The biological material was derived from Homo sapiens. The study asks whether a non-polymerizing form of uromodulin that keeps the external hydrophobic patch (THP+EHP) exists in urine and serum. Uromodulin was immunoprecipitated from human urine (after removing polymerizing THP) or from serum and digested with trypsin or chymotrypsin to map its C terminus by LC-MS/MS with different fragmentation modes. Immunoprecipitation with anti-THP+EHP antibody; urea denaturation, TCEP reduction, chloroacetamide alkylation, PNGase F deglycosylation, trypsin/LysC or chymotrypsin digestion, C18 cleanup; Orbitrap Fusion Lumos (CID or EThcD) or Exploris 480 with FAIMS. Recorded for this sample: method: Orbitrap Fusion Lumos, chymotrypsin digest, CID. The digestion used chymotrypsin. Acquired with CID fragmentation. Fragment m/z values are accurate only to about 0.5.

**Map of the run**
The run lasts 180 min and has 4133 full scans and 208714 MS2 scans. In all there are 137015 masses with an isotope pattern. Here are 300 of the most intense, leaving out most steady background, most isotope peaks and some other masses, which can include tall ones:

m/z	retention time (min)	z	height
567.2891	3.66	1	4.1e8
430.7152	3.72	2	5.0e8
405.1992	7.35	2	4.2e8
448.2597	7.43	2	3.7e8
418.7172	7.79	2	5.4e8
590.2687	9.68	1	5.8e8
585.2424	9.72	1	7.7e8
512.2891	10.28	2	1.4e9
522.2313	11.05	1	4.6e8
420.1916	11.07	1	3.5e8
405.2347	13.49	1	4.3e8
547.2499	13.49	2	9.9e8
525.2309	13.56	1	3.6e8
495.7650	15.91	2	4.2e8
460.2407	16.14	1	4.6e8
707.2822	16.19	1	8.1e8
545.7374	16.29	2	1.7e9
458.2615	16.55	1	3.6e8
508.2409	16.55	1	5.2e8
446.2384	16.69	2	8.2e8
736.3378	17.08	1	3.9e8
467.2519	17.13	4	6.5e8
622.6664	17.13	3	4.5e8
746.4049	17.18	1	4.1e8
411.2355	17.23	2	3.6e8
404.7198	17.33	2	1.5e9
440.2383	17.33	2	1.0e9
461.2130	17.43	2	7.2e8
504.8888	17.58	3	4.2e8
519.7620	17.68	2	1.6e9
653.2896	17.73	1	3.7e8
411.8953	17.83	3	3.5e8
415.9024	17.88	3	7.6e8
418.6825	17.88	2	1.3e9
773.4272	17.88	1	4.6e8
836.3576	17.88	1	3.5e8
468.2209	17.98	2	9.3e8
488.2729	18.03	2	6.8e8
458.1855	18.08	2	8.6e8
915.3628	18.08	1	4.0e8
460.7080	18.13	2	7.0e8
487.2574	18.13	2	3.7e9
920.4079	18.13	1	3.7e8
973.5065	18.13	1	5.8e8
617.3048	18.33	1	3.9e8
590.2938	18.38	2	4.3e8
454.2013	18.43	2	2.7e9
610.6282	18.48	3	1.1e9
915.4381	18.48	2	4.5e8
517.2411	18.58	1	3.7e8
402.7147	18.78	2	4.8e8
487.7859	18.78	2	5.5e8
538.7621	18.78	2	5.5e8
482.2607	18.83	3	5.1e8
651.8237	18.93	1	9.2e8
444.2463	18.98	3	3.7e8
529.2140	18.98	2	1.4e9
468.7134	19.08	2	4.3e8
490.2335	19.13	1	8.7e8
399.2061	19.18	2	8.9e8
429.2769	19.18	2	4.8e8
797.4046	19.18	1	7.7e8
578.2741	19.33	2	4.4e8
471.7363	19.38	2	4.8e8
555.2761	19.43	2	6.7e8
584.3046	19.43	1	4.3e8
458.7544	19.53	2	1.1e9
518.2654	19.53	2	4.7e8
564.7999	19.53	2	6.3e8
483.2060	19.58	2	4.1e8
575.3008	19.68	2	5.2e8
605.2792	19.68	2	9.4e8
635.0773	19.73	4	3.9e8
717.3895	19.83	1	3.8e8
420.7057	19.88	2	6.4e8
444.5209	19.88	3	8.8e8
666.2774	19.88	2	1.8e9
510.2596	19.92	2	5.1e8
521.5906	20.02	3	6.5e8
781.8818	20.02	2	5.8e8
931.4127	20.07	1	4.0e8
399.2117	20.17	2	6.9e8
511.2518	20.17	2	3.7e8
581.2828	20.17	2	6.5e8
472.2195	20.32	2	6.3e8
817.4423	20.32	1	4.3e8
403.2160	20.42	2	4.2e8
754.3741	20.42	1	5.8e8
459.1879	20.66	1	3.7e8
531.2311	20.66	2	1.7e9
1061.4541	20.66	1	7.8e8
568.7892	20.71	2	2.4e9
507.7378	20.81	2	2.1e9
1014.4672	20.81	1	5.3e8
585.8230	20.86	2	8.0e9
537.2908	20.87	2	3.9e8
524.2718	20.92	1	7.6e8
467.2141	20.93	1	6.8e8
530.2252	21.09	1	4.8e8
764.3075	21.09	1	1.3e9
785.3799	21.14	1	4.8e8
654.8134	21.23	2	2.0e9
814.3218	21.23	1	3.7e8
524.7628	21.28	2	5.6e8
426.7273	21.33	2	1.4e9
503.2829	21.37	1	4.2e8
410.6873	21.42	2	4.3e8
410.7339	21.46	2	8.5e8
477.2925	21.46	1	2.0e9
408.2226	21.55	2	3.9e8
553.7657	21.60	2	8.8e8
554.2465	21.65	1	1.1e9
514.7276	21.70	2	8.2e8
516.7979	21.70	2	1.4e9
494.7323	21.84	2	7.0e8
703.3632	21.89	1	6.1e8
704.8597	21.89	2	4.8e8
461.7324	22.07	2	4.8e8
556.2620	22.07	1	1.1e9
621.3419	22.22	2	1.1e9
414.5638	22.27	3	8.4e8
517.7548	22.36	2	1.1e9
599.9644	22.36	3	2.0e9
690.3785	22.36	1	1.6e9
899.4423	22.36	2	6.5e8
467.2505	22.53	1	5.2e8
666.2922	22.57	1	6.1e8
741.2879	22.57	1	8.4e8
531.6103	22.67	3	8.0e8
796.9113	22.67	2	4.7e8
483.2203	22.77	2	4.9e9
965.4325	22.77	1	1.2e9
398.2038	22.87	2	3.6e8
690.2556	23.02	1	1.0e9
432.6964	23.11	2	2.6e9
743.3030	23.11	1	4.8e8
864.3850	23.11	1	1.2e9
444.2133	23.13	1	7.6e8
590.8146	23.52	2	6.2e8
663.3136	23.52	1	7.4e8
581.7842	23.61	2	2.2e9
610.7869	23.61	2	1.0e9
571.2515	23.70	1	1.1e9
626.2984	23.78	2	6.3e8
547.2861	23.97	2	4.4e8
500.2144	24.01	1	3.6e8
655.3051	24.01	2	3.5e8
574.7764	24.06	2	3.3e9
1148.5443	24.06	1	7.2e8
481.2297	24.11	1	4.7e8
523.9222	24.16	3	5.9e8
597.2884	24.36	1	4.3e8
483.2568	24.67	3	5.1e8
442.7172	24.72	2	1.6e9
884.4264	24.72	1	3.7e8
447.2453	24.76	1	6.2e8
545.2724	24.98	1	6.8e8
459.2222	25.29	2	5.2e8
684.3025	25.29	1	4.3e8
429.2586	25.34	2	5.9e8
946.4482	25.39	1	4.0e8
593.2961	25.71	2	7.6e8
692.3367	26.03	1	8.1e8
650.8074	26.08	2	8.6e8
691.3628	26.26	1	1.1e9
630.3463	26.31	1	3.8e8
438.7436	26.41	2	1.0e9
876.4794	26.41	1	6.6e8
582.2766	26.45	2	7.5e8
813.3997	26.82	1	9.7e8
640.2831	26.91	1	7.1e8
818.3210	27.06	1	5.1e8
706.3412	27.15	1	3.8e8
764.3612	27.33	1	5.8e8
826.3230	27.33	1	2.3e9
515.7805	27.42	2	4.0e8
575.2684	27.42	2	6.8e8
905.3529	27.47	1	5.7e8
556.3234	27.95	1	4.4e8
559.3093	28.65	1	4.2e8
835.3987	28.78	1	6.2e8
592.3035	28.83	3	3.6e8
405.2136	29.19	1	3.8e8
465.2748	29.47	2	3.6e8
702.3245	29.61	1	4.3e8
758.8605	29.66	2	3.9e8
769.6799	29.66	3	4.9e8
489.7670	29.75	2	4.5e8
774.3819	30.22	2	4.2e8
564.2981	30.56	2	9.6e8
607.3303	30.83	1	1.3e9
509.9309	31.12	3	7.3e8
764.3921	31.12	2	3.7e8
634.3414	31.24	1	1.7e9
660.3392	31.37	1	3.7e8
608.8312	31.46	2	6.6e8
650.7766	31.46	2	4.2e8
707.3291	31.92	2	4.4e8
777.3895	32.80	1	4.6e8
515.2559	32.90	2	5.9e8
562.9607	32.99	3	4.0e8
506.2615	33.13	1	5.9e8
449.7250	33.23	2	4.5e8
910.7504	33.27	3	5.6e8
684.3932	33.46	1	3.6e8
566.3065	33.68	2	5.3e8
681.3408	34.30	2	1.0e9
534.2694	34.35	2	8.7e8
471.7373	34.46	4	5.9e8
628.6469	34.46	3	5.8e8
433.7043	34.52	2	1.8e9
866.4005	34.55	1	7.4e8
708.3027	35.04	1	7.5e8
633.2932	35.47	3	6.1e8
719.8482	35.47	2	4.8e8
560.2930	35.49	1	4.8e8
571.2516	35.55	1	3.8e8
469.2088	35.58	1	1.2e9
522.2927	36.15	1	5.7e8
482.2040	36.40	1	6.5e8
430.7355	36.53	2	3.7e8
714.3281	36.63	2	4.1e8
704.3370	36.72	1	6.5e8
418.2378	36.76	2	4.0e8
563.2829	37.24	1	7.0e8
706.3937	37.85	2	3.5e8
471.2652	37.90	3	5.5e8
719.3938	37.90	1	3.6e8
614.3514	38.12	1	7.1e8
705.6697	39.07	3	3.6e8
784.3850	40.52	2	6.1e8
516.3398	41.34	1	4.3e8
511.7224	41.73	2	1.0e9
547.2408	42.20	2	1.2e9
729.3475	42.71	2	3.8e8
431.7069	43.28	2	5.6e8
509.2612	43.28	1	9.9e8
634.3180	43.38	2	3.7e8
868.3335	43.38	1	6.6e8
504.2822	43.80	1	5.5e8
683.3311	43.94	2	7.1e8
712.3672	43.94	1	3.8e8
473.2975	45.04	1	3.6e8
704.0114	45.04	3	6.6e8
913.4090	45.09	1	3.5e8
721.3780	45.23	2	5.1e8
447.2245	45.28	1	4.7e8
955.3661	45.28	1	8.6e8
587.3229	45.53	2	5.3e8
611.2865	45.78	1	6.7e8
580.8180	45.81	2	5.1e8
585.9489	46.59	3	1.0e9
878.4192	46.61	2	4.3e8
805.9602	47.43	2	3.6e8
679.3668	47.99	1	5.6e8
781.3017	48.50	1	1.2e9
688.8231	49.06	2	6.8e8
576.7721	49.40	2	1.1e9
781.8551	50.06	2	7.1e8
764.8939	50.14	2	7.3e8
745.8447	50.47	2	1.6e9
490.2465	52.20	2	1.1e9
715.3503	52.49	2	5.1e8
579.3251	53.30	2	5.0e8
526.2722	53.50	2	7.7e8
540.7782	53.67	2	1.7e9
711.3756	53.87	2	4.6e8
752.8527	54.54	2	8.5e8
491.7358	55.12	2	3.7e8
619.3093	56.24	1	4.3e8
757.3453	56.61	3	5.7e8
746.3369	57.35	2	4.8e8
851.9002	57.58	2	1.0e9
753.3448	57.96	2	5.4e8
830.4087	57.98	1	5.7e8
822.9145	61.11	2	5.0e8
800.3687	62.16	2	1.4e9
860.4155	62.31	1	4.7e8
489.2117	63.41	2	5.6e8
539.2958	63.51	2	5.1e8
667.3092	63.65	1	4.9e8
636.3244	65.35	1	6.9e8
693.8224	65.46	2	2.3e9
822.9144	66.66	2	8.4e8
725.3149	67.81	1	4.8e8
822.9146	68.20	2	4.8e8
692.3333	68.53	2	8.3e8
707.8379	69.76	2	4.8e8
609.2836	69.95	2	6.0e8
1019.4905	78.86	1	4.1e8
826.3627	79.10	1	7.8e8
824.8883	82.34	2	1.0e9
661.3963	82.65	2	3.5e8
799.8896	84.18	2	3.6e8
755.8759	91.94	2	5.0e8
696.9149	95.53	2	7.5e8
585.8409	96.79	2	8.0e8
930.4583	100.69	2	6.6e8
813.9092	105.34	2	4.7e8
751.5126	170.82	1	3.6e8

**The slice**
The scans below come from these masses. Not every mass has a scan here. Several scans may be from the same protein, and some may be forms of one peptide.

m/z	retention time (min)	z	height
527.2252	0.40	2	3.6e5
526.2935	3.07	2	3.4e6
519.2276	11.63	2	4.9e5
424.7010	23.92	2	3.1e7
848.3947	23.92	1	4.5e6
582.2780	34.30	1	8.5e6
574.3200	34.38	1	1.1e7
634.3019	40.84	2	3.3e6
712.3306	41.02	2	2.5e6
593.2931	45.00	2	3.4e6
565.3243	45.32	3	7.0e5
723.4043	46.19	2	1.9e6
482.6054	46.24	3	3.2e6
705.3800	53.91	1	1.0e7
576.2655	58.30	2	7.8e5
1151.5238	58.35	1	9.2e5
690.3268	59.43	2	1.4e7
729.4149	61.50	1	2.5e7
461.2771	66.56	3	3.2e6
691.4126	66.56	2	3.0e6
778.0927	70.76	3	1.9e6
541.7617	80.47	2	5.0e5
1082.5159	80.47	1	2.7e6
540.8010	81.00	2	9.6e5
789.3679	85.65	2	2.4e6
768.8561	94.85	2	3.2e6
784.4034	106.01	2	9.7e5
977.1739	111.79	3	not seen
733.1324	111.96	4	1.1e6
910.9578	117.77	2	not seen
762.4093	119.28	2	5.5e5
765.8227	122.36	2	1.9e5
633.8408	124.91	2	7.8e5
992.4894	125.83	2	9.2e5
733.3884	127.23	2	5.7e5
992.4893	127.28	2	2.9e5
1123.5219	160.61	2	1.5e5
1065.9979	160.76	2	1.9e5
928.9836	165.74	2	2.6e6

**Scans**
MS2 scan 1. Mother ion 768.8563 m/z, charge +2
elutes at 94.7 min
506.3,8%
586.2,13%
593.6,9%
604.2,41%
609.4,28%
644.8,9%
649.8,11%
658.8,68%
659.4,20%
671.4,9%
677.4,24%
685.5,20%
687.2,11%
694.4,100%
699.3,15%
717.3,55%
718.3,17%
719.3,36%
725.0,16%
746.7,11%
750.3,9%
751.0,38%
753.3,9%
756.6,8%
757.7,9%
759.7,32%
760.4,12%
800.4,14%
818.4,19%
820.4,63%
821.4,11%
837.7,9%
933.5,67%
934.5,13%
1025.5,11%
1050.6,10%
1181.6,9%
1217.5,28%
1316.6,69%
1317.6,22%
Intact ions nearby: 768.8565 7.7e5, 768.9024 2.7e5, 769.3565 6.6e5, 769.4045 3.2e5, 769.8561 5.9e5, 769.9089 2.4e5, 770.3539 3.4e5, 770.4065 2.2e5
What each peak is: 719.3 (y7), 820.4 (y8), 933.5 (y9), 717.3 (b7), 818.4 (b8), 1217.5 (b12), 1316.6 (b13), 699.3 (b7-H2O), 800.4 (b8-H2O), 586.2 (b6-H2O or y6-H2O), 604.2 (b6 or y6), 759.7 (precursor-H2O^2+), 718.3 (b7 iso1), 821.4 (y8 iso1), 934.5 (y9 iso1), 1317.6 (b13 iso1)
Proposed sequence: VSC(+57.02)EGALTDGNLVAM
Reliability: highly likely, 90%
Competing matches: n/a

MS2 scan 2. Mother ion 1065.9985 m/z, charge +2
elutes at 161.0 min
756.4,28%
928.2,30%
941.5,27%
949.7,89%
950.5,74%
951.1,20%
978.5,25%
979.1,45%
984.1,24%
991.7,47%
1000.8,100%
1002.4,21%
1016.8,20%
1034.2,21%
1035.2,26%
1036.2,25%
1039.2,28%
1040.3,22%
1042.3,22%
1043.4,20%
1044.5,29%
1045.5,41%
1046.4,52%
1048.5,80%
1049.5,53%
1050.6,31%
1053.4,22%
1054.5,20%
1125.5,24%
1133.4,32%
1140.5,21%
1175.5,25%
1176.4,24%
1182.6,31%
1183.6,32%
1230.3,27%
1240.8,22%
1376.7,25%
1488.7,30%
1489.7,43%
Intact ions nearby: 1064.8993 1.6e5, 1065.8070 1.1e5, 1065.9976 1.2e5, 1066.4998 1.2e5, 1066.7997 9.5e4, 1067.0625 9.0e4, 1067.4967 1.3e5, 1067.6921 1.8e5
What each peak is: none
Proposed sequence: unassigned

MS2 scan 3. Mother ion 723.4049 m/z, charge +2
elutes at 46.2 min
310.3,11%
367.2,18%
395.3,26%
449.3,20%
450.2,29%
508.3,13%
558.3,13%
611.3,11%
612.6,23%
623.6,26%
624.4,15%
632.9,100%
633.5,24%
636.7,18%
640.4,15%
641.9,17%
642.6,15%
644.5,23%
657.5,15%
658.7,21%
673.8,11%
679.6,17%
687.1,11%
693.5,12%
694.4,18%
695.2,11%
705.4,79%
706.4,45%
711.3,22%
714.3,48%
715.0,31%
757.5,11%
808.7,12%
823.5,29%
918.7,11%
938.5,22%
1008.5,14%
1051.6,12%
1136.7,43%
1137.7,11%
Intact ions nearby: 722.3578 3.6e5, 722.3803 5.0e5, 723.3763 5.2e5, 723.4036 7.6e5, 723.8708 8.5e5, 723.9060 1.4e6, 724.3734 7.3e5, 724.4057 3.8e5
What each peak is: 310.3 (y2), 694.4 (y5), 823.5 (y6), 938.5 (y7), 1051.6 (y8), 611.3 (y10^2+), 395.3 (b4), 508.3 (b5), 1008.5 (b9), 1136.7 (b10), 632.9 (b11^2+), 367.2 (a4), 714.3 (precursor-H2O^2+), 1137.7 (b10 iso1)
Proposed sequence: (-17.03)-QIGLLDEKQKKY
Reliability: almost certain, 99%
Competing matches: n/a

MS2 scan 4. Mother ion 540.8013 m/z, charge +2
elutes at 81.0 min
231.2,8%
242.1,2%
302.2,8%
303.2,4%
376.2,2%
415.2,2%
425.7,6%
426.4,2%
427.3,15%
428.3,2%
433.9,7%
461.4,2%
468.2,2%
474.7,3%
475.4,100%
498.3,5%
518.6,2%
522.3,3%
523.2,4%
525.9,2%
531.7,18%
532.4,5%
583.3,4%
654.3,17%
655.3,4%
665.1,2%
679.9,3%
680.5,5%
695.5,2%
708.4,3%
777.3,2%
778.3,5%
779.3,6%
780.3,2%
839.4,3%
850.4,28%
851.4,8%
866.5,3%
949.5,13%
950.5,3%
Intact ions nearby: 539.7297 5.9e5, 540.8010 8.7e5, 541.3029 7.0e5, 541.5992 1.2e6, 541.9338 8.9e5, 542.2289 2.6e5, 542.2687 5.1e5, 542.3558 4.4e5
What each peak is: 231.2 (y2), 427.3 (y4), 498.3 (y5), 839.4 (y8), 242.1 (b2), 468.2 (b4), 583.3 (b5), 654.3 (b6), 850.4 (b8), 949.5 (b9), 475.4 (y9-H2O^2+ or b9^2+), 531.7 (precursor-H2O^2+), 428.3 (y4 iso1), 655.3 (b6 iso1), 851.4 (b8 iso1)
Proposed sequence: IQPEDAPVVL
Reliability: almost certain, 99%
Competing matches: n/a

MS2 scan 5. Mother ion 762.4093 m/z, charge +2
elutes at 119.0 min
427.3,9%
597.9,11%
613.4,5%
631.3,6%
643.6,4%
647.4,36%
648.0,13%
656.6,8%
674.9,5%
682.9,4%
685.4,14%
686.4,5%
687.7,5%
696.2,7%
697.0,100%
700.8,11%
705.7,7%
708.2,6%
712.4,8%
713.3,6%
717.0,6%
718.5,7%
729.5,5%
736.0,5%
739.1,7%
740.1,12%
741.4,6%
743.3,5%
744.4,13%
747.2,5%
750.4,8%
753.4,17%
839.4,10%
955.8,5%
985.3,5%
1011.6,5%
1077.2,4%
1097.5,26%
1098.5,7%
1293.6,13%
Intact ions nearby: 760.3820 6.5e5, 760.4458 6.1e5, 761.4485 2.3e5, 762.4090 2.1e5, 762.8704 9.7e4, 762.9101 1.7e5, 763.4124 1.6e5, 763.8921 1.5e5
Relative to scan 4, the neutral mass is about 443.22 Da heavier. Shared peaks include scan 4's y4 and y8. Shifted by that mass: scan 4's b2 to 685.4 (b6 here), b6 to 1097.5 (b10 here), b8 to 1293.6 (b12 here).
What each peak is: 427.3 (y4), 613.4 (y6), 839.4 (y8), 685.4 (b6), 1097.5 (b10), 1293.6 (b12), 753.4 (precursor-H2O^2+), 686.4 (b6 iso1), 1098.5 (b10 iso1)
Proposed sequence: FPAQIQPEDAPVVL
Reliability: highly likely, 90%
Competing matches: n/a

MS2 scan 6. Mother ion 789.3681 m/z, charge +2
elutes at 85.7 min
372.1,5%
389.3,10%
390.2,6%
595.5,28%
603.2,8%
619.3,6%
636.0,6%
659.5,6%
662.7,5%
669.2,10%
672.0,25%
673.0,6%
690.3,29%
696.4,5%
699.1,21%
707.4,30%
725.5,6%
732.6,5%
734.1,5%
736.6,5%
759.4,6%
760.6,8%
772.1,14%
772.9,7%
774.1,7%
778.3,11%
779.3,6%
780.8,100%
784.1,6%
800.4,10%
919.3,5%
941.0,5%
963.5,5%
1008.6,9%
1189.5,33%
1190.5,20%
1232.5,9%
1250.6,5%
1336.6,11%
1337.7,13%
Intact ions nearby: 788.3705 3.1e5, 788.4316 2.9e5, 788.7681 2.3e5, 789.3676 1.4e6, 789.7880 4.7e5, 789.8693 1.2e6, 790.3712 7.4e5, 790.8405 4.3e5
What each peak is: 800.4 (y6), 963.5 (y7), 1189.5 (y9), 595.5 (y9^2+), 1336.6 (y10), 669.2 (y10^2+), 725.5 (y11^2+), 389.3 (b3), 778.3 (b6), 699.1 (b11^2+), 372.1 (b3-NH3), 1232.5 (b10-NH3), 780.8 (precursor-H2O^2+), 779.3 (b6 iso1), 1190.5 (y9 iso1)
Proposed sequence: QIFPEYKNNDFY
Reliability: almost certain, 99%
Competing matches: n/a

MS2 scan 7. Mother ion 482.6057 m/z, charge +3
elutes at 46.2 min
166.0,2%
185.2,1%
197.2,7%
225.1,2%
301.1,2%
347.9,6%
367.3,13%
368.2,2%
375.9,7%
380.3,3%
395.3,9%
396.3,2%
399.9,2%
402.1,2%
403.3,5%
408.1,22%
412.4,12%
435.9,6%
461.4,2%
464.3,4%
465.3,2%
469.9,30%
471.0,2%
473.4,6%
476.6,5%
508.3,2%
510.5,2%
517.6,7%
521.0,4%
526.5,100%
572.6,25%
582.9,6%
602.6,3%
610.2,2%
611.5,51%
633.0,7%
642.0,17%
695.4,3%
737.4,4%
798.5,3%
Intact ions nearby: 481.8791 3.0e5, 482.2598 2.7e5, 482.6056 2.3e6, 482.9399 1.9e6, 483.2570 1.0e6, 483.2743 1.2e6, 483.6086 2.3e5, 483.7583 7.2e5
Same neutral mass as scan 3, at another charge and at about the same time. The peaks in common include that scan's b4, b5, b11^2+ and y10^2+.
What each peak is: 347.9 (y5^2+), 412.4 (y6^2+), 469.9 (y7^2+), 526.5 (y8^2+), 582.9 (y9^2+), 611.5 (y10^2+), 408.1 (y10^3+), 225.1 (b2), 395.3 (b4), 508.3 (b5), 633.0 (b11^2+), 197.2 (a2), 367.3 (a4), 396.3 (b4 iso1)
Proposed sequence: (-17.03)-QIGLLDEKQKKY
Reliability: almost certain, 99%
Competing matches: n/a

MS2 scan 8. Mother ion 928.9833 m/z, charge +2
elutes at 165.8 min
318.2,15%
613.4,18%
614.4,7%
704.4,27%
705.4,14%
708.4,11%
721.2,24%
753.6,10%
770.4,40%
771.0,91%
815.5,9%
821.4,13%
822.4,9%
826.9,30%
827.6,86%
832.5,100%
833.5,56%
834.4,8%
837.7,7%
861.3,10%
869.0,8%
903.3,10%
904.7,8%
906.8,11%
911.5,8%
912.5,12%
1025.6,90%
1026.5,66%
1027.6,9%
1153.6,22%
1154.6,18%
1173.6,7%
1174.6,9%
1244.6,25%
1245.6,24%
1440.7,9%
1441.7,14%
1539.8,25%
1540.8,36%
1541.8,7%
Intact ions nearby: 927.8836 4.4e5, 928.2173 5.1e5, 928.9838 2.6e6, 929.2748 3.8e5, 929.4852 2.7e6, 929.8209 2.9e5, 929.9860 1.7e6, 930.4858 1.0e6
What each peak is: 318.2 (y2), 613.4 (y5), 1025.6 (y9), 1153.6 (y10), 704.4 (b6), 832.5 (b7), 1173.6 (b10), 1244.6 (b11), 1440.7 (b13), 1539.8 (b14), 815.5 (b7-NH3), 911.5 (b8-H2O), 912.5 (b8-NH3), 614.4 (y5 iso1), 705.4 (b6 iso1), 833.5 (b7 iso1), 1026.5 (y9 iso1), 1154.6 (y10 iso1), 1245.6 (b11 iso1)
Proposed sequence: FFPAQIQPEDAPVVLW
Reliability: highly likely, 90%
Competing matches: n/a

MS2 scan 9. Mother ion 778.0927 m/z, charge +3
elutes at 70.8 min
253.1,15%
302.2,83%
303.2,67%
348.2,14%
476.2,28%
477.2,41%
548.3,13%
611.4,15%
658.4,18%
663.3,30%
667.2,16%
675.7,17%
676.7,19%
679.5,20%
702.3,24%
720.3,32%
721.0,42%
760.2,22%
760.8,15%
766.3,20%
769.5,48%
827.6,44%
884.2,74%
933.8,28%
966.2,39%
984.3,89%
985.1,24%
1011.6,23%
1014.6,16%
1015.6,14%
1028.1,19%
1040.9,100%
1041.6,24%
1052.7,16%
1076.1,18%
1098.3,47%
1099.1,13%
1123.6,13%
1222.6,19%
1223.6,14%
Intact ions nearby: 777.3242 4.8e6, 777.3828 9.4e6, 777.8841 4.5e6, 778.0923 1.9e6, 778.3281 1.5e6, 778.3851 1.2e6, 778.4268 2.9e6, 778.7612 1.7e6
What each peak is: 658.4 (y6), 1011.6 (y9), 827.6 (y15^2+), 884.2 (y16^2+), 933.8 (y17^2+), 984.3 (y18^2+), 1040.9 (y19^2+), 1098.3 (y20^2+), 253.1 (b2), 679.5 (b6), 1052.7 (b19^2+), 702.3 (b19^3+), 1222.6 (y11-NH3), 348.2 (b3-H2O), 548.3 (b5-H2O), 1223.6 (y11-NH3 iso1)
Proposed sequence: HN(+0.98)ITVIATEINNPKQSSRVPL
Reliability: highly likely, 95%
Competing matches: n/a

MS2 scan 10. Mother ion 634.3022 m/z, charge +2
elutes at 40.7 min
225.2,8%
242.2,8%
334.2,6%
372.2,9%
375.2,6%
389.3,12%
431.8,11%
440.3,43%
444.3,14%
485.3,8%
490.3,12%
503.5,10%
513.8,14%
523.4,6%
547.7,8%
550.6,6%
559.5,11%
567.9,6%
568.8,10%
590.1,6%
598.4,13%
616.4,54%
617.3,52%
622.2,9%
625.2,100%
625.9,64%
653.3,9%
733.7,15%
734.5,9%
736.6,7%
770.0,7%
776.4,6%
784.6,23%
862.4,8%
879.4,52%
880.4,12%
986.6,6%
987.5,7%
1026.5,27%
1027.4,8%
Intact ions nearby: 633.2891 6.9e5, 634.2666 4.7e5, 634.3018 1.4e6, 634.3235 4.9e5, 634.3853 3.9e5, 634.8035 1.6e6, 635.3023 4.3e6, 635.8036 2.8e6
Relative to scan 6, this peptide measures about 310.13 Da lighter. Shared peaks include scan 6's b3. Shifted by that mass, divided by the ion's charge: that scan's y6 to 490.3 (y4 here), y7 to 653.3 (y5 here), y9 to 879.4 (y7 here), y9^2+ to 440.3 (y7^2+ here), y10 to 1026.5 (y8 here).
What each peak is: 490.3 (y4), 653.3 (y5), 879.4 (y7), 440.3 (y7^2+), 1026.5 (y8), 513.8 (y8^2+), 242.2 (b2), 389.3 (b3), 567.9 (b9^2+), 862.4 (y7-NH3), 225.2 (b2-NH3), 372.2 (b3-NH3), 598.4 (b5-NH3), 625.2 (precursor-H2O^2+), 880.4 (y7 iso1), 1027.4 (y8 iso1)
Proposed sequence: QIFPEYKNND
Reliability: almost certain, 99%
Competing matches: n/a

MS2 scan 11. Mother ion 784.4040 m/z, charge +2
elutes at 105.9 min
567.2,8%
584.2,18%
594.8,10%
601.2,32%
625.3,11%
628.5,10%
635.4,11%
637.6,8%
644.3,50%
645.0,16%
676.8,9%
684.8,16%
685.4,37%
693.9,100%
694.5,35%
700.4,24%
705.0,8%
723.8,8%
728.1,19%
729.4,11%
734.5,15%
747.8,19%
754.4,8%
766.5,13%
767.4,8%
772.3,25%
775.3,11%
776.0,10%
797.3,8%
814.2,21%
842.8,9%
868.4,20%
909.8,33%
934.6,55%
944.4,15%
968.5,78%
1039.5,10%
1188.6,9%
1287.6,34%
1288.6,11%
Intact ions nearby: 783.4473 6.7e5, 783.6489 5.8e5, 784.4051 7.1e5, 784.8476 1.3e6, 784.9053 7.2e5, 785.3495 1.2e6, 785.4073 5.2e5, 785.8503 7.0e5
What each peak is: none
Proposed sequence: no confident match

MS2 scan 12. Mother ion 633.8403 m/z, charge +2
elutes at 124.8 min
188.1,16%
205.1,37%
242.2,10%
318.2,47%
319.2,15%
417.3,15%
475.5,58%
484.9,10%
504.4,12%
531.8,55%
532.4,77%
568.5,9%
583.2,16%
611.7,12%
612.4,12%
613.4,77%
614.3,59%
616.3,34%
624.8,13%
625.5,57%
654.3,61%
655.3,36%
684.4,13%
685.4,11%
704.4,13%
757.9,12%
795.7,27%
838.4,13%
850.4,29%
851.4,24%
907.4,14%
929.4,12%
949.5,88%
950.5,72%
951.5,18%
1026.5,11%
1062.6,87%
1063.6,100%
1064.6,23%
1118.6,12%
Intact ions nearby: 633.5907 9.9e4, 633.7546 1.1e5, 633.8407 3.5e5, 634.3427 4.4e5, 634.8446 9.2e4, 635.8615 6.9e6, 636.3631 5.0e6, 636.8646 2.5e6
Compared with scan 4, the neutral mass is about 186.08 Da heavier. Recurring here: scan 4's b2, b5, b6, b8 and b9. Moved by the same mass: that scan's y2 to 417.3 (y3 here), y4 to 613.4 (y5 here), y5 to 684.4 (y6 here).
What each peak is: 205.1 (y1), 318.2 (y2), 417.3 (y3), 613.4 (y5), 684.4 (y6), 242.2 (b2), 583.2 (b5), 654.3 (b6), 850.4 (b8), 949.5 (b9), 1062.6 (b10), 188.1 (y1-NH3), 624.8 (precursor-H2O^2+)
Proposed sequence: IQPEDAPVVLW
Reliability: almost certain, 99%
Competing matches: n/a

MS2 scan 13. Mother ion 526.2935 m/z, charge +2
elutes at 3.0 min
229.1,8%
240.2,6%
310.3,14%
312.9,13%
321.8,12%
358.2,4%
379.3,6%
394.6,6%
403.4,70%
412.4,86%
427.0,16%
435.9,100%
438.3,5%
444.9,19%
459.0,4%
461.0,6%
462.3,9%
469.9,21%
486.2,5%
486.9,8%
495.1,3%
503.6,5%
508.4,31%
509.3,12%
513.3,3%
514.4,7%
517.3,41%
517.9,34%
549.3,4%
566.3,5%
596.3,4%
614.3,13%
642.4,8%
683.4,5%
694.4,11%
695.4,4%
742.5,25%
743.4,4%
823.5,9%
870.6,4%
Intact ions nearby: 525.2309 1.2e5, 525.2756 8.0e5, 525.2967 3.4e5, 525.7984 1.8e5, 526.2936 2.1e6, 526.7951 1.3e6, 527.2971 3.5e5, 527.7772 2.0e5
Relative to scan 3, this peptide measures about 394.22 Da lighter. The peaks in common include that scan's y2, y5 and y6. Shifted by that mass, divided by the ion's charge: that scan's b9 to 614.3 (b5 here), b10 to 742.5 (b6 here), b11^2+ to 435.9 (b7^2+ here).
What each peak is: 310.3 (y2), 438.3 (y3), 566.3 (y4), 694.4 (y5), 823.5 (y6), 412.4 (y6^2+), 469.9 (y7^2+), 229.1 (b2), 358.2 (b3), 486.2 (b4), 614.3 (b5), 742.5 (b6), 870.6 (b7), 435.9 (b7^2+), 549.3 (y4-NH3), 403.4 (y6-H2O^2+), 596.3 (b5-H2O), 517.3 (precursor-H2O^2+), 695.4 (y5 iso1), 743.4 (b6 iso1)
Proposed sequence: LDEKQKKY
Reliability: almost certain, 99%
Competing matches: n/a

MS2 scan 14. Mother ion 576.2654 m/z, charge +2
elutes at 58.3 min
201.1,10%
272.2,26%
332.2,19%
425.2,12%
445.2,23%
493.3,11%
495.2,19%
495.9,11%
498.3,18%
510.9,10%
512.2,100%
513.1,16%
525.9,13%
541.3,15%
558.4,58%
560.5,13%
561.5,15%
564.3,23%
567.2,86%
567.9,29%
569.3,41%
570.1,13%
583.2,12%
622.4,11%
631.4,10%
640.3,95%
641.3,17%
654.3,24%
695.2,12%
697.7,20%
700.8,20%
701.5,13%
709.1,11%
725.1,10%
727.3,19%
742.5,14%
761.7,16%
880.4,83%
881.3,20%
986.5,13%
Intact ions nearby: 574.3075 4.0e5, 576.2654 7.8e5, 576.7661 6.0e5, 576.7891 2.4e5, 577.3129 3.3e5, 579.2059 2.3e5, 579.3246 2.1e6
What each peak is: 425.2 (y4), 512.2 (y5), 583.2 (y6), 654.3 (y7), 880.4 (y9), 201.1 (b2), 272.2 (b3), 498.3 (b5), 569.3 (b6), 640.3 (b7), 727.3 (b8), 986.5 (b11), 495.2 (y5-NH3), 622.4 (b7-H2O), 541.3 (a6), 567.2 (precursor-H2O^2+), 513.1 (y5 iso1), 641.3 (b7 iso1), 881.3 (y9 iso1)
Proposed sequence: SLAPEAASGSN(+0.98)F
Reliability: highly likely, 95%
Competing matches: n/a

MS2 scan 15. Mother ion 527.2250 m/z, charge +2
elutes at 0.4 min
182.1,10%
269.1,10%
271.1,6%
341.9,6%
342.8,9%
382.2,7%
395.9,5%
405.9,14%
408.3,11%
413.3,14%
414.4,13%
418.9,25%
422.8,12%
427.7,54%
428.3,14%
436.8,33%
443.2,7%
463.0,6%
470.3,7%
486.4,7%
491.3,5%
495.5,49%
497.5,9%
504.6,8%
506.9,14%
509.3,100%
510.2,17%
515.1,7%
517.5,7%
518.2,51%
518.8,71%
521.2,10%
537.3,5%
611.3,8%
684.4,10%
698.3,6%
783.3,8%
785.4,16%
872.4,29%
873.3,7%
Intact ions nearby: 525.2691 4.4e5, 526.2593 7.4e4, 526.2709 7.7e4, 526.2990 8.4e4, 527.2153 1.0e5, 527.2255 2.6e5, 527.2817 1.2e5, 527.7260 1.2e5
What each peak is: 182.1 (y1), 783.3 (y6), 470.3 (y7^2+), 271.1 (b2), 408.3 (b3), 537.3 (b4), 269.1 (b4^2+), 684.4 (b5), 342.8 (b5^2+), 872.4 (b7), 436.8 (b7^2+), 518.2 (precursor-H2O^2+), 873.3 (b7 iso1)
Proposed sequence: NRHEM(+15.99)STY
Reliability: almost certain, 99%
Competing matches: n/a

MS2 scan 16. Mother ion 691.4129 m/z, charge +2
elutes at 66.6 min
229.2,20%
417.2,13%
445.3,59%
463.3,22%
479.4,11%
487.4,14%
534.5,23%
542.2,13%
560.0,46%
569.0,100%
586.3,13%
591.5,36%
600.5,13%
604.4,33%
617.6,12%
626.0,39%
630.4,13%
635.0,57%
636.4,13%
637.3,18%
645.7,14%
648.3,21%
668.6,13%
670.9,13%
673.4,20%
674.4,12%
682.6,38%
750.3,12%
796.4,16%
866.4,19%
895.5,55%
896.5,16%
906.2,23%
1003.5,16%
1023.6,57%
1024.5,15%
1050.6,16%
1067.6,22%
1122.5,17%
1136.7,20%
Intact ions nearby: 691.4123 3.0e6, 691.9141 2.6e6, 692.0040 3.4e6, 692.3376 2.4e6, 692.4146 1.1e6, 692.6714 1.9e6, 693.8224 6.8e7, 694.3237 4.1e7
What each peak is: 487.4 (y4), 586.3 (y5), 1067.6 (y9), 534.5 (y9^2+), 591.5 (y10^2+), 796.4 (b7), 895.5 (b8), 1023.6 (b9), 1136.7 (b10), 569.0 (b10^2+), 626.0 (b11^2+), 229.2 (y2-NH3), 1050.6 (y9-NH3), 682.6 (precursor-H2O^2+), 896.5 (b8 iso1), 1024.5 (b9 iso1)
Proposed sequence: SLNPVREVKINL
Reliability: almost certain, 99%
Competing matches: n/a

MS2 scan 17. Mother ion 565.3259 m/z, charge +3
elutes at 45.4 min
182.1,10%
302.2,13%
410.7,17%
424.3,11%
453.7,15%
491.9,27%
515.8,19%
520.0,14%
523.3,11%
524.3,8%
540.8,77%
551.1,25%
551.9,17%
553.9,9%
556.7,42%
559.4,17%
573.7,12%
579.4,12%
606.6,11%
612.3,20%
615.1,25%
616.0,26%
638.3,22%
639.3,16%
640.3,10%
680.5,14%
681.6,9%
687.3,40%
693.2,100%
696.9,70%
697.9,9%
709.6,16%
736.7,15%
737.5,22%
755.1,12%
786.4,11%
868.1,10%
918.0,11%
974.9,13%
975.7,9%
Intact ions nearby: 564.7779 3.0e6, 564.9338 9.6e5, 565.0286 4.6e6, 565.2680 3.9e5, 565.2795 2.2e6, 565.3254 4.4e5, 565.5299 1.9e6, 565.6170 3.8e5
What each peak is: none
Proposed sequence: not identified

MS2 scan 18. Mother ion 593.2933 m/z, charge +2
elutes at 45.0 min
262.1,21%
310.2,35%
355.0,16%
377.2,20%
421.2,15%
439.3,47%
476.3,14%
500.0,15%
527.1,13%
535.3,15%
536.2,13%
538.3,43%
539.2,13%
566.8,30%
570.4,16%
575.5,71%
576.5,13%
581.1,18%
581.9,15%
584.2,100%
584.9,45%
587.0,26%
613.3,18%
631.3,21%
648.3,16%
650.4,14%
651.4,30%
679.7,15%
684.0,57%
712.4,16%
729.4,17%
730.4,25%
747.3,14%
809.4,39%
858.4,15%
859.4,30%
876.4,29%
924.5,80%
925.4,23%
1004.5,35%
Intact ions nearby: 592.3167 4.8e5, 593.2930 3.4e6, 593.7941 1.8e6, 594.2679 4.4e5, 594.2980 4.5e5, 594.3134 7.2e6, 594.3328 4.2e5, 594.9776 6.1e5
What each peak is: 310.2 (y2), 439.3 (y3), 538.3 (y4), 651.4 (y5), 809.4 (y7), 924.5 (y8), 262.1 (b2), 377.2 (b3), 535.3 (b5), 648.3 (b6), 747.3 (b7), 876.4 (b8), 1004.5 (b9), 421.2 (y3-H2O), 631.3 (b6-NH3), 729.4 (b7-H2O), 730.4 (b7-NH3), 858.4 (b8-H2O), 859.4 (b8-NH3), 584.2 (precursor-H2O^2+), 539.2 (y4 iso1), 925.4 (y8 iso1)
Proposed sequence: FNDGTIVEKY
Reliability: almost certain, 99%
Competing matches: n/a

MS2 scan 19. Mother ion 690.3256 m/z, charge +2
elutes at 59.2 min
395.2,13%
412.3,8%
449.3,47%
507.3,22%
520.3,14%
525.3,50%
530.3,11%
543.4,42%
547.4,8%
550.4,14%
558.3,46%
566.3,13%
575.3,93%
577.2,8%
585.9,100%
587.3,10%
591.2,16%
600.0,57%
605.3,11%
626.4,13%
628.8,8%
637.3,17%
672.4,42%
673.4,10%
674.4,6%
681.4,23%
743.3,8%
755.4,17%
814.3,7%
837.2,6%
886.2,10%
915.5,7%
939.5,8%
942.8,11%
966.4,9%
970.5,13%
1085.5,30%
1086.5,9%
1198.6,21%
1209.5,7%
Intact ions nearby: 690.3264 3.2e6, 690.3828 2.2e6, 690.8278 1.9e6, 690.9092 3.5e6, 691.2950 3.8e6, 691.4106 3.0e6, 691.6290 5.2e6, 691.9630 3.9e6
What each peak is: 566.3 (y4), 637.3 (y5), 966.4 (y8), 1209.5 (y10), 605.3 (y10^2+), 743.3 (b7), 814.3 (b8), 970.5 (b9), 1085.5 (b10), 543.4 (b10^2+), 1198.6 (b11), 600.0 (b11^2+), 681.4 (precursor-H2O^2+), 1086.5 (b10 iso1)
Proposed sequence: AVNEDDVARDLY
Reliability: almost certain, 99%
Competing matches: n/a

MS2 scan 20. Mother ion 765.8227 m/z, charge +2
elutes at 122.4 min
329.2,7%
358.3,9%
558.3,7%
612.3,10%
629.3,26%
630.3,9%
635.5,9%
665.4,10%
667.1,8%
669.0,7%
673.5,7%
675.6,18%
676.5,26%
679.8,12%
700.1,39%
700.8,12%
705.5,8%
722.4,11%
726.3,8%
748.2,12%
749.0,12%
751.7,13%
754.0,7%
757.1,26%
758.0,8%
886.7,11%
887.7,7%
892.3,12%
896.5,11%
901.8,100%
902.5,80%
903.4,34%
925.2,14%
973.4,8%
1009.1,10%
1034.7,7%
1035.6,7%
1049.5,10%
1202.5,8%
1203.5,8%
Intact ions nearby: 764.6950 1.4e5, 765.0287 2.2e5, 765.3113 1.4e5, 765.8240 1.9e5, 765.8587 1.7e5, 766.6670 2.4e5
What each peak is: 676.5 (y5), 902.5 (y7), 973.4 (y8), 558.3 (b5), 629.3 (b6), 726.3 (b7), 612.3 (b6-NH3), 757.1 (precursor-H2O^2+), 630.3 (b6 iso1), 903.4 (y7 iso1)
Proposed sequence: DVNDNAPEFAEFY
Reliability: almost certain, 99%
Competing matches: n/a

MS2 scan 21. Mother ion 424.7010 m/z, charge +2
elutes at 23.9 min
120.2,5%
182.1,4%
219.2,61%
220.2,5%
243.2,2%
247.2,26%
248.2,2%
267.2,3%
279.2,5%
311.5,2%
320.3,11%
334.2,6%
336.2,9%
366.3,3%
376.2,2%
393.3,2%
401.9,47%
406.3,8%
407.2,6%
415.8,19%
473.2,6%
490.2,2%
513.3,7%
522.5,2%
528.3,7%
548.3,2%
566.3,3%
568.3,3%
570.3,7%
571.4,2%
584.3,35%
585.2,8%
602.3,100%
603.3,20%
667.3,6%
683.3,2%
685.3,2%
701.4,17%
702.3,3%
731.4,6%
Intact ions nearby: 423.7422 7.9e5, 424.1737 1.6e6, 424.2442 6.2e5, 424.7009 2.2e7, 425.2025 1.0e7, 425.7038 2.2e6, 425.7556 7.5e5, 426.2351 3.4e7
What each peak is: 182.1 (y1), 279.2 (y2), 336.2 (y3), 473.2 (y4), 602.3 (y5), 701.4 (y6), 247.2 (b2), 376.2 (b3), 513.3 (b4), 570.3 (b5), 667.3 (b6), 584.3 (y5-H2O), 683.3 (y6-H2O), 219.2 (a2), 415.8 (precursor-H2O^2+), 571.4 (b5 iso1), 585.2 (y5-H2O iso1), 603.3 (y5 iso1), 702.3 (y6 iso1)
Proposed sequence: FVEHGPY
Reliability: almost certain, 98%
Competing matches: n/a

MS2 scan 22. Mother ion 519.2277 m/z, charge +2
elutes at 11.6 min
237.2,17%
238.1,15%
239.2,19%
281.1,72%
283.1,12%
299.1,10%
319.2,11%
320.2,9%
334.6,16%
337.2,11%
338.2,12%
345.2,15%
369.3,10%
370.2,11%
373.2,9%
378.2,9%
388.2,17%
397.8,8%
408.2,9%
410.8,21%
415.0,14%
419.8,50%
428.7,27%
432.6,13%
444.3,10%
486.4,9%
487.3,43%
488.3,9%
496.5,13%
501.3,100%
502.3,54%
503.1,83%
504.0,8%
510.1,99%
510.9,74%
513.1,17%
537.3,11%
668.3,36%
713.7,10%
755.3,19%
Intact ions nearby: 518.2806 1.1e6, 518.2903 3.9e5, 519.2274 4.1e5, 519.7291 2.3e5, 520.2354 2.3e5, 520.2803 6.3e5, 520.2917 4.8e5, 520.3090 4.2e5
Against scan 15, this peptide measures about 15.99 Da lighter. Recurring here: scan 15's b3 and b4. Shifted by that mass: that scan's b5 to 668.3.
What each peak is: 283.1 (y2), 370.2 (y3), 501.3 (y4), 408.2 (b3), 537.3 (b4), 668.3 (b5), 755.3 (b6), 510.1 (precursor-H2O^2+)
Proposed sequence: NRHEMSTY
Reliability: almost certain, 99%
Competing matches: n/a

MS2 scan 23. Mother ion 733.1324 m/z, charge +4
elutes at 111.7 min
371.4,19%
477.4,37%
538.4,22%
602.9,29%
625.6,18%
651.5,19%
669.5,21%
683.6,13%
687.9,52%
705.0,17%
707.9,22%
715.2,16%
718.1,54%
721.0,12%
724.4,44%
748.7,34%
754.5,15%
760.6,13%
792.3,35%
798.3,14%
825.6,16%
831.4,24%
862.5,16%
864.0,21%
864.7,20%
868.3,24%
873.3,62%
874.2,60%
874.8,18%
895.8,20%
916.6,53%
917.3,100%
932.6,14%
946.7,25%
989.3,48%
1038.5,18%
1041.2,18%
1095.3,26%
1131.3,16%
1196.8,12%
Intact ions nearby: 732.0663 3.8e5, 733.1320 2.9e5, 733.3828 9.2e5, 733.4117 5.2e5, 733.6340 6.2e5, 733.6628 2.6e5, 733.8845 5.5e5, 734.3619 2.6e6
What each peak is: 538.4 (y4), 651.5 (y5), 1038.5 (y9), 873.3 (b16^2+), 946.7 (b17^2+), 760.6 (b21^3+), 1196.8 (b22^2+), 798.3 (b22^3+), 831.4 (b23^3+), 917.3 (b25^3+), 864.0 (b16-H2O^2+), 1131.3 (b21-H2O^2+), 707.9 (y12^2+ or b19^3+)
Proposed sequence: LSLPEVRQAIHVGN(+0.98)QTFNDGTIVEKY
Reliability: more likely than not, 70%
Competing matches: LSLPEVRQ(+0.98)AIHVGNQTFNDGTIVEKY (less likely, 10%); LSLPEVRQAIHVGNQ(+0.98)TFNDGTIVEKY (less likely, 5%)

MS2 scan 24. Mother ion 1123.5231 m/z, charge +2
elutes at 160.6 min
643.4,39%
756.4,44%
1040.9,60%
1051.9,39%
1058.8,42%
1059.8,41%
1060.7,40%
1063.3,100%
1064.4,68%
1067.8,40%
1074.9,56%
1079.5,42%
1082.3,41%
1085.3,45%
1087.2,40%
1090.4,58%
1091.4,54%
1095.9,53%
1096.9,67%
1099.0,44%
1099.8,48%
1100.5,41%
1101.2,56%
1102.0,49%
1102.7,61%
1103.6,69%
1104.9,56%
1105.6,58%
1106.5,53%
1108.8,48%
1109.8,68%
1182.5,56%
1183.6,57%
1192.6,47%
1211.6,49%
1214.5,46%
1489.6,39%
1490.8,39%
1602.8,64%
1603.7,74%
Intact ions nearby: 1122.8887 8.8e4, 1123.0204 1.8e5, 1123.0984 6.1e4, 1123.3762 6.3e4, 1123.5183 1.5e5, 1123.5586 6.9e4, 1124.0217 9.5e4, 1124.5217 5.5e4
What each peak is: 643.4 (y6), 756.4 (y7), 1085.3 (y10), 1182.5 (y11), 1063.3 (b11), 1489.6 (b15), 1602.8 (b16), 1064.4 (b11 iso1), 1490.8 (b15 iso1), 1603.7 (b16 iso1)
Proposed sequence: NGIAIGDGYSDPESIIGGYAEF isolated at M+1
Reliability: about even, 60%
Competing matches: n/a

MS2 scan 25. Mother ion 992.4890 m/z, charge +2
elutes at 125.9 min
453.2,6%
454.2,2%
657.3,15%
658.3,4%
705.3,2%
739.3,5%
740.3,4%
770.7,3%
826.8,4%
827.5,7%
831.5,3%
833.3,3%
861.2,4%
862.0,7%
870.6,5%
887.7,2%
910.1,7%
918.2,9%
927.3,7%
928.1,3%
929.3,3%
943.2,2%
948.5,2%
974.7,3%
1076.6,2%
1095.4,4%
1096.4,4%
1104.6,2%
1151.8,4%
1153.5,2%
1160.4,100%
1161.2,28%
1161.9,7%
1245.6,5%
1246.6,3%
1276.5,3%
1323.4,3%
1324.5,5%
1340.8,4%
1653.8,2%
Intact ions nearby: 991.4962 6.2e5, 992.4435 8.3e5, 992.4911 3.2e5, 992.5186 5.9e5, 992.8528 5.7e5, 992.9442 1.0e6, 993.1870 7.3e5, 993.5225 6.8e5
What each peak is: 739.3 (y6), 1153.5 (y10), 831.5 (b7), 1245.6 (b11), 1246.6 (b11 iso1)
Proposed sequence: YIKVLDVNDNAPEFAEF
Reliability: about even, 60%
Competing matches: n/a

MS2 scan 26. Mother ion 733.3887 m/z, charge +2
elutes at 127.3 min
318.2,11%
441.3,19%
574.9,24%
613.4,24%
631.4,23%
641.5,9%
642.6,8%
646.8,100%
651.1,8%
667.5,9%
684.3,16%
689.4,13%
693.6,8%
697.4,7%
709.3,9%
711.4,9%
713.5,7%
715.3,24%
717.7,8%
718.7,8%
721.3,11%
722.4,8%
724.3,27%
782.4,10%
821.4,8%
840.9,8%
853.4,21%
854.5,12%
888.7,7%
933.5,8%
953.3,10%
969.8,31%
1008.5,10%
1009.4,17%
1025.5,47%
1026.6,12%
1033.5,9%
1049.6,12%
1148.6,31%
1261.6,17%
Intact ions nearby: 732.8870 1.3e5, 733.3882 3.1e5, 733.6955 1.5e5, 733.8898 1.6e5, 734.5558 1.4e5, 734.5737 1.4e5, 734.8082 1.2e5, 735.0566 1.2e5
Against scan 12, this peptide measures about 199.10 Da heavier. Recurring here: scan 12's y2, y5 and y6. Shifted by that mass: that scan's b2 to 441.3 (b4 here), b5 to 782.4 (b7 here), b6 to 853.4 (b8 here), b8 to 1049.6 (b10 here), b9 to 1148.6 (b11 here).
What each peak is: 318.2 (y2), 613.4 (y5), 684.3 (y6), 1025.5 (y9), 441.3 (b4), 667.5 (b6), 782.4 (b7), 853.4 (b8), 1049.6 (b10), 1148.6 (b11), 1261.6 (b12), 933.5 (b9-NH3), 724.3 (precursor-H2O^2+), 854.5 (b8 iso1), 1026.6 (y9 iso1)
Proposed sequence: AQIQPEDAPVVLW
Reliability: almost certain, 99%
Competing matches: n/a

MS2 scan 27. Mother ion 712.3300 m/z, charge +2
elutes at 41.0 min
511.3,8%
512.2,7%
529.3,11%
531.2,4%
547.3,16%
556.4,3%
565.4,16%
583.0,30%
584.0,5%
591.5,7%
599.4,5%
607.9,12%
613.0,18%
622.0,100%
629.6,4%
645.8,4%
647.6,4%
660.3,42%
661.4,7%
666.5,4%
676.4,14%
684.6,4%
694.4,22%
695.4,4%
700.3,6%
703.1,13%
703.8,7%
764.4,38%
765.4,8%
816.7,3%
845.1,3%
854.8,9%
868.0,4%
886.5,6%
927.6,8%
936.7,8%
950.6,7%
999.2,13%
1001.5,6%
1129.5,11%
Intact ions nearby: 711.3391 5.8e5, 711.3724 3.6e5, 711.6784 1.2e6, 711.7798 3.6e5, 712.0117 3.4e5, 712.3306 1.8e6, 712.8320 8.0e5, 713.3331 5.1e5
What each peak is: 764.4 (y6), 531.2 (b4), 660.3 (b5), 886.5 (b7), 1001.5 (b8), 1129.5 (b9), 565.4 (b9^2+), 622.0 (b10^2+), 703.1 (precursor-H2O^2+), 661.4 (b5 iso1), 765.4 (y6 iso1)
Proposed sequence: LRC(+57.02)TEPEDQLY
Reliability: almost certain, 99%
Competing matches: n/a

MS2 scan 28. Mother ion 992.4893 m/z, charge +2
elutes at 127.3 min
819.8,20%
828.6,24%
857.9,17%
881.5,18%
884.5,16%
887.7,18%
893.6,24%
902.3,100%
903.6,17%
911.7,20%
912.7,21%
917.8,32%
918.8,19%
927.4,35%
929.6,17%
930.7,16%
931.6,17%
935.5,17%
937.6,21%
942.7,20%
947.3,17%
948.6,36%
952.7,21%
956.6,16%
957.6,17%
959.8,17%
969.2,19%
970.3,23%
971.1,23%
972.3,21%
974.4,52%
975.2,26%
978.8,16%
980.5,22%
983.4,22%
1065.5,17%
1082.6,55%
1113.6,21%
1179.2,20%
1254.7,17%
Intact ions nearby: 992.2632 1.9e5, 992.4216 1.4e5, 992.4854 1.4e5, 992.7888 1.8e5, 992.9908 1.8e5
What each peak is: 902.3 (y7), 1082.6 (b10), 1065.5 (b10-NH3), 983.4 (precursor-H2O^2+)
Proposed sequence: IKVLDVNDNAPEFAEFY
Reliability: highly likely, 90%
Competing matches: n/a

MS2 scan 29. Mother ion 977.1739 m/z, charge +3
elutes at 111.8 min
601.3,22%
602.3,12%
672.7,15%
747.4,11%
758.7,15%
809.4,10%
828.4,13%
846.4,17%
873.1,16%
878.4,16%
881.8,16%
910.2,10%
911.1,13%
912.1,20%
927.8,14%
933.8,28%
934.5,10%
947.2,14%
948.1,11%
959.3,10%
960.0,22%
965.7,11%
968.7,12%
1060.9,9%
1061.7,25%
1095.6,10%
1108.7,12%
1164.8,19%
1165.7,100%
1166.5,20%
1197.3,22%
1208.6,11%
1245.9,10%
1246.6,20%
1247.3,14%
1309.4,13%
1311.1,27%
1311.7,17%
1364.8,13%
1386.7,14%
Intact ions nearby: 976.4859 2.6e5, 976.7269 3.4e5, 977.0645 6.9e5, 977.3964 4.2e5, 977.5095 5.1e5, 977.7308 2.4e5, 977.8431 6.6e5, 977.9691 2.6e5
What each peak is: 809.4 (y7), 912.1 (y16^2+), 968.7 (y17^2+), 672.7 (b12^2+), 1060.9 (b19^2+), 1246.6 (b23^2+), 1311.1 (b24^2+), 873.1 (b16^2+ or y23^3+)
Proposed sequence: LSLPEVRQAIHVGN(+0.98)QTFNDGTIVEKY
Reliability: less likely, 35%
Competing matches: LSLPEVRQ(+0.98)AIHVGNQTFNDGTIVEKY (less likely, 20%)

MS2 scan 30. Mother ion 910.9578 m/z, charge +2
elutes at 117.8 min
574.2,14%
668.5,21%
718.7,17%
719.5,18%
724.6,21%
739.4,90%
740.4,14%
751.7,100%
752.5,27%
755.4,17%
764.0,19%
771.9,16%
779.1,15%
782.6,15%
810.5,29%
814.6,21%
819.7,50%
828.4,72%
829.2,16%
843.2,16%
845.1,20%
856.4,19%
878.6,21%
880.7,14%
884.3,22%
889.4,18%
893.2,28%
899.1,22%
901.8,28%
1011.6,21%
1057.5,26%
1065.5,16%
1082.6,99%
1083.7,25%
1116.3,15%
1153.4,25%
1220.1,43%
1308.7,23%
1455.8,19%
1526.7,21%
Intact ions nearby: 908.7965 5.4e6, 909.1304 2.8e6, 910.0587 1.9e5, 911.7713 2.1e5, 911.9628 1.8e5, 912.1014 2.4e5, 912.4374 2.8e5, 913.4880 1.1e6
What each peak is: 739.4 (y6), 810.5 (y7), 1153.4 (y10), 668.5 (b6), 782.6 (b7), 1011.6 (b9), 1082.6 (b10), 1308.7 (b12), 1455.8 (b13), 1526.7 (b14), 764.0 (b14^2+), 828.4 (b15^2+), 1065.5 (b10-NH3), 740.4 (y6 iso1), 1083.7 (b10 iso1)
Proposed sequence: IKVLDVNDNAPEFAEF
Reliability: almost certain, 99%
Competing matches: n/a

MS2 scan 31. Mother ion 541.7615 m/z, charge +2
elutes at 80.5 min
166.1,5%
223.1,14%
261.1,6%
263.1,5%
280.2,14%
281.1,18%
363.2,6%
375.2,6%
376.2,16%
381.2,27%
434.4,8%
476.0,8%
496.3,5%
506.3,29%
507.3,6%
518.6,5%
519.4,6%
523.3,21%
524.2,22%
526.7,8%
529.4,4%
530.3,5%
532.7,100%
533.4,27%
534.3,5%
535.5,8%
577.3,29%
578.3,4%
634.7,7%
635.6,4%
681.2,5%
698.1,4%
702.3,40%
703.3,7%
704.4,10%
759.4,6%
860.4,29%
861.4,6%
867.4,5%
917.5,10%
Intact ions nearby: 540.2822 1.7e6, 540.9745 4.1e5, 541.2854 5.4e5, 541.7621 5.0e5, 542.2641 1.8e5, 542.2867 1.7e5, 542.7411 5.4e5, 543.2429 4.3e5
What each peak is: 166.1 (y1), 223.1 (y2), 381.2 (y4), 577.3 (y6), 506.3 (b4), 702.3 (b6), 759.4 (b7), 860.4 (b8), 917.5 (b9), 363.2 (y4-H2O), 532.7 (precursor-H2O^2+), 507.3 (b4 iso1), 578.3 (y6 iso1), 703.3 (b6 iso1), 861.4 (b8 iso1)
Proposed sequence: YIDNPVGTGF
Reliability: almost certain, 99%
Competing matches: n/a

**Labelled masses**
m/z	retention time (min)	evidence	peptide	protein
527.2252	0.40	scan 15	NRHEM(+15.99)STY	CDH6
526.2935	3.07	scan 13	LDEKQKKY	CPVL
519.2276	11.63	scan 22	NRHEMSTY	CDH6
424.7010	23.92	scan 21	FVEHGPY	CPVL
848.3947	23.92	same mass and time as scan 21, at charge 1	FVEHGPY	CPVL
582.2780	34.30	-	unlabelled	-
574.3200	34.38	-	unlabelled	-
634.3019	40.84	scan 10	QIFPEYKNND	CPVL
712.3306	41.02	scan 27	LRC(+57.02)TEPEDQLY	CPVL
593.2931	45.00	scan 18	FNDGTIVEKY	CPVL
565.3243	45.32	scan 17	unlabelled	-
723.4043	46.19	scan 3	(-17.03)-QIGLLDEKQKKY	CPVL
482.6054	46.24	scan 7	(-17.03)-QIGLLDEKQKKY	CPVL
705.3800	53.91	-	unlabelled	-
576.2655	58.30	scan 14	SLAPEAASGSN(+0.98)F	CDH6
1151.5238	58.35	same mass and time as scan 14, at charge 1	SLAPEAASGSN(+0.98)F	CDH6
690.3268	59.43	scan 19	AVNEDDVARDLY	CPVL
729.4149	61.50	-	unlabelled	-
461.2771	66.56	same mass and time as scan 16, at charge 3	SLNPVREVKINL	CPVL
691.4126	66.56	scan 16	SLNPVREVKINL	CPVL
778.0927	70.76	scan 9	HN(+0.98)ITVIATEINNPKQSSRVPL	CDH6
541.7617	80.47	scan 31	YIDNPVGTGF	CPVL
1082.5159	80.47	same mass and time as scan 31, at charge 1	YIDNPVGTGF	CPVL
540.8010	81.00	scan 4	IQPEDAPVVL	CPVL
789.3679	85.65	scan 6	QIFPEYKNNDFY	CPVL
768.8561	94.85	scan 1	VSC(+57.02)EGALTDGNLVAM	-
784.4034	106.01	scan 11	unlabelled	-
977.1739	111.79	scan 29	LSLPEVRQAIHVGN(+0.98)QTFNDGTIVEKY (only a guess)	CPVL, if the peptide is right
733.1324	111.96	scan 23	LSLPEVRQAIHVGN(+0.98)QTFNDGTIVEKY (site uncertain)	CPVL
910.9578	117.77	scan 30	IKVLDVNDNAPEFAEF	CDH6
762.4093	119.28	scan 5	FPAQIQPEDAPVVL	CPVL
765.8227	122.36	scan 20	DVNDNAPEFAEFY	CDH6
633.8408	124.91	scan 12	IQPEDAPVVLW	CPVL
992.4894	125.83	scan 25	YIKVLDVNDNAPEFAEF (uncertain)	CDH6, if the peptide is right
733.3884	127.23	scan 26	AQIQPEDAPVVLW	CPVL
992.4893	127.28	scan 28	IKVLDVNDNAPEFAEFY	CDH6
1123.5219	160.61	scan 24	NGIAIGDGYSDPESIIGGYAEF isolated at M+1 (uncertain)	CPVL, if the peptide is right
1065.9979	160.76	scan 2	unlabelled	-
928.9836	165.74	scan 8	FFPAQIQPEDAPVVLW	CPVL

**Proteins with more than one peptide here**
- Scans 3, 4, 5, 6, 7, 8, 10, 12, 13, 16, 18, 19, 21, 23, 26, 27 and 31: 16 peptides of Probable serine carboxypeptidase CPVL (CPVL, Q9H3G5). These scans cover residues 92-107, 121-127, 150-159, 169-180, 188-199, 219-230, 255-266, 318-328 and 333-358 of its 476 residues. Scans 24 and 29 may belong here too.
- Scans 9, 14, 15, 20, 22, 28 and 30: 6 peptides of Cadherin-6 (CDH6, P55285). These scans cover residues 454-474, 476-492, 526-537 and 557-564 of its 790 residues. Scan 25 may belong here too.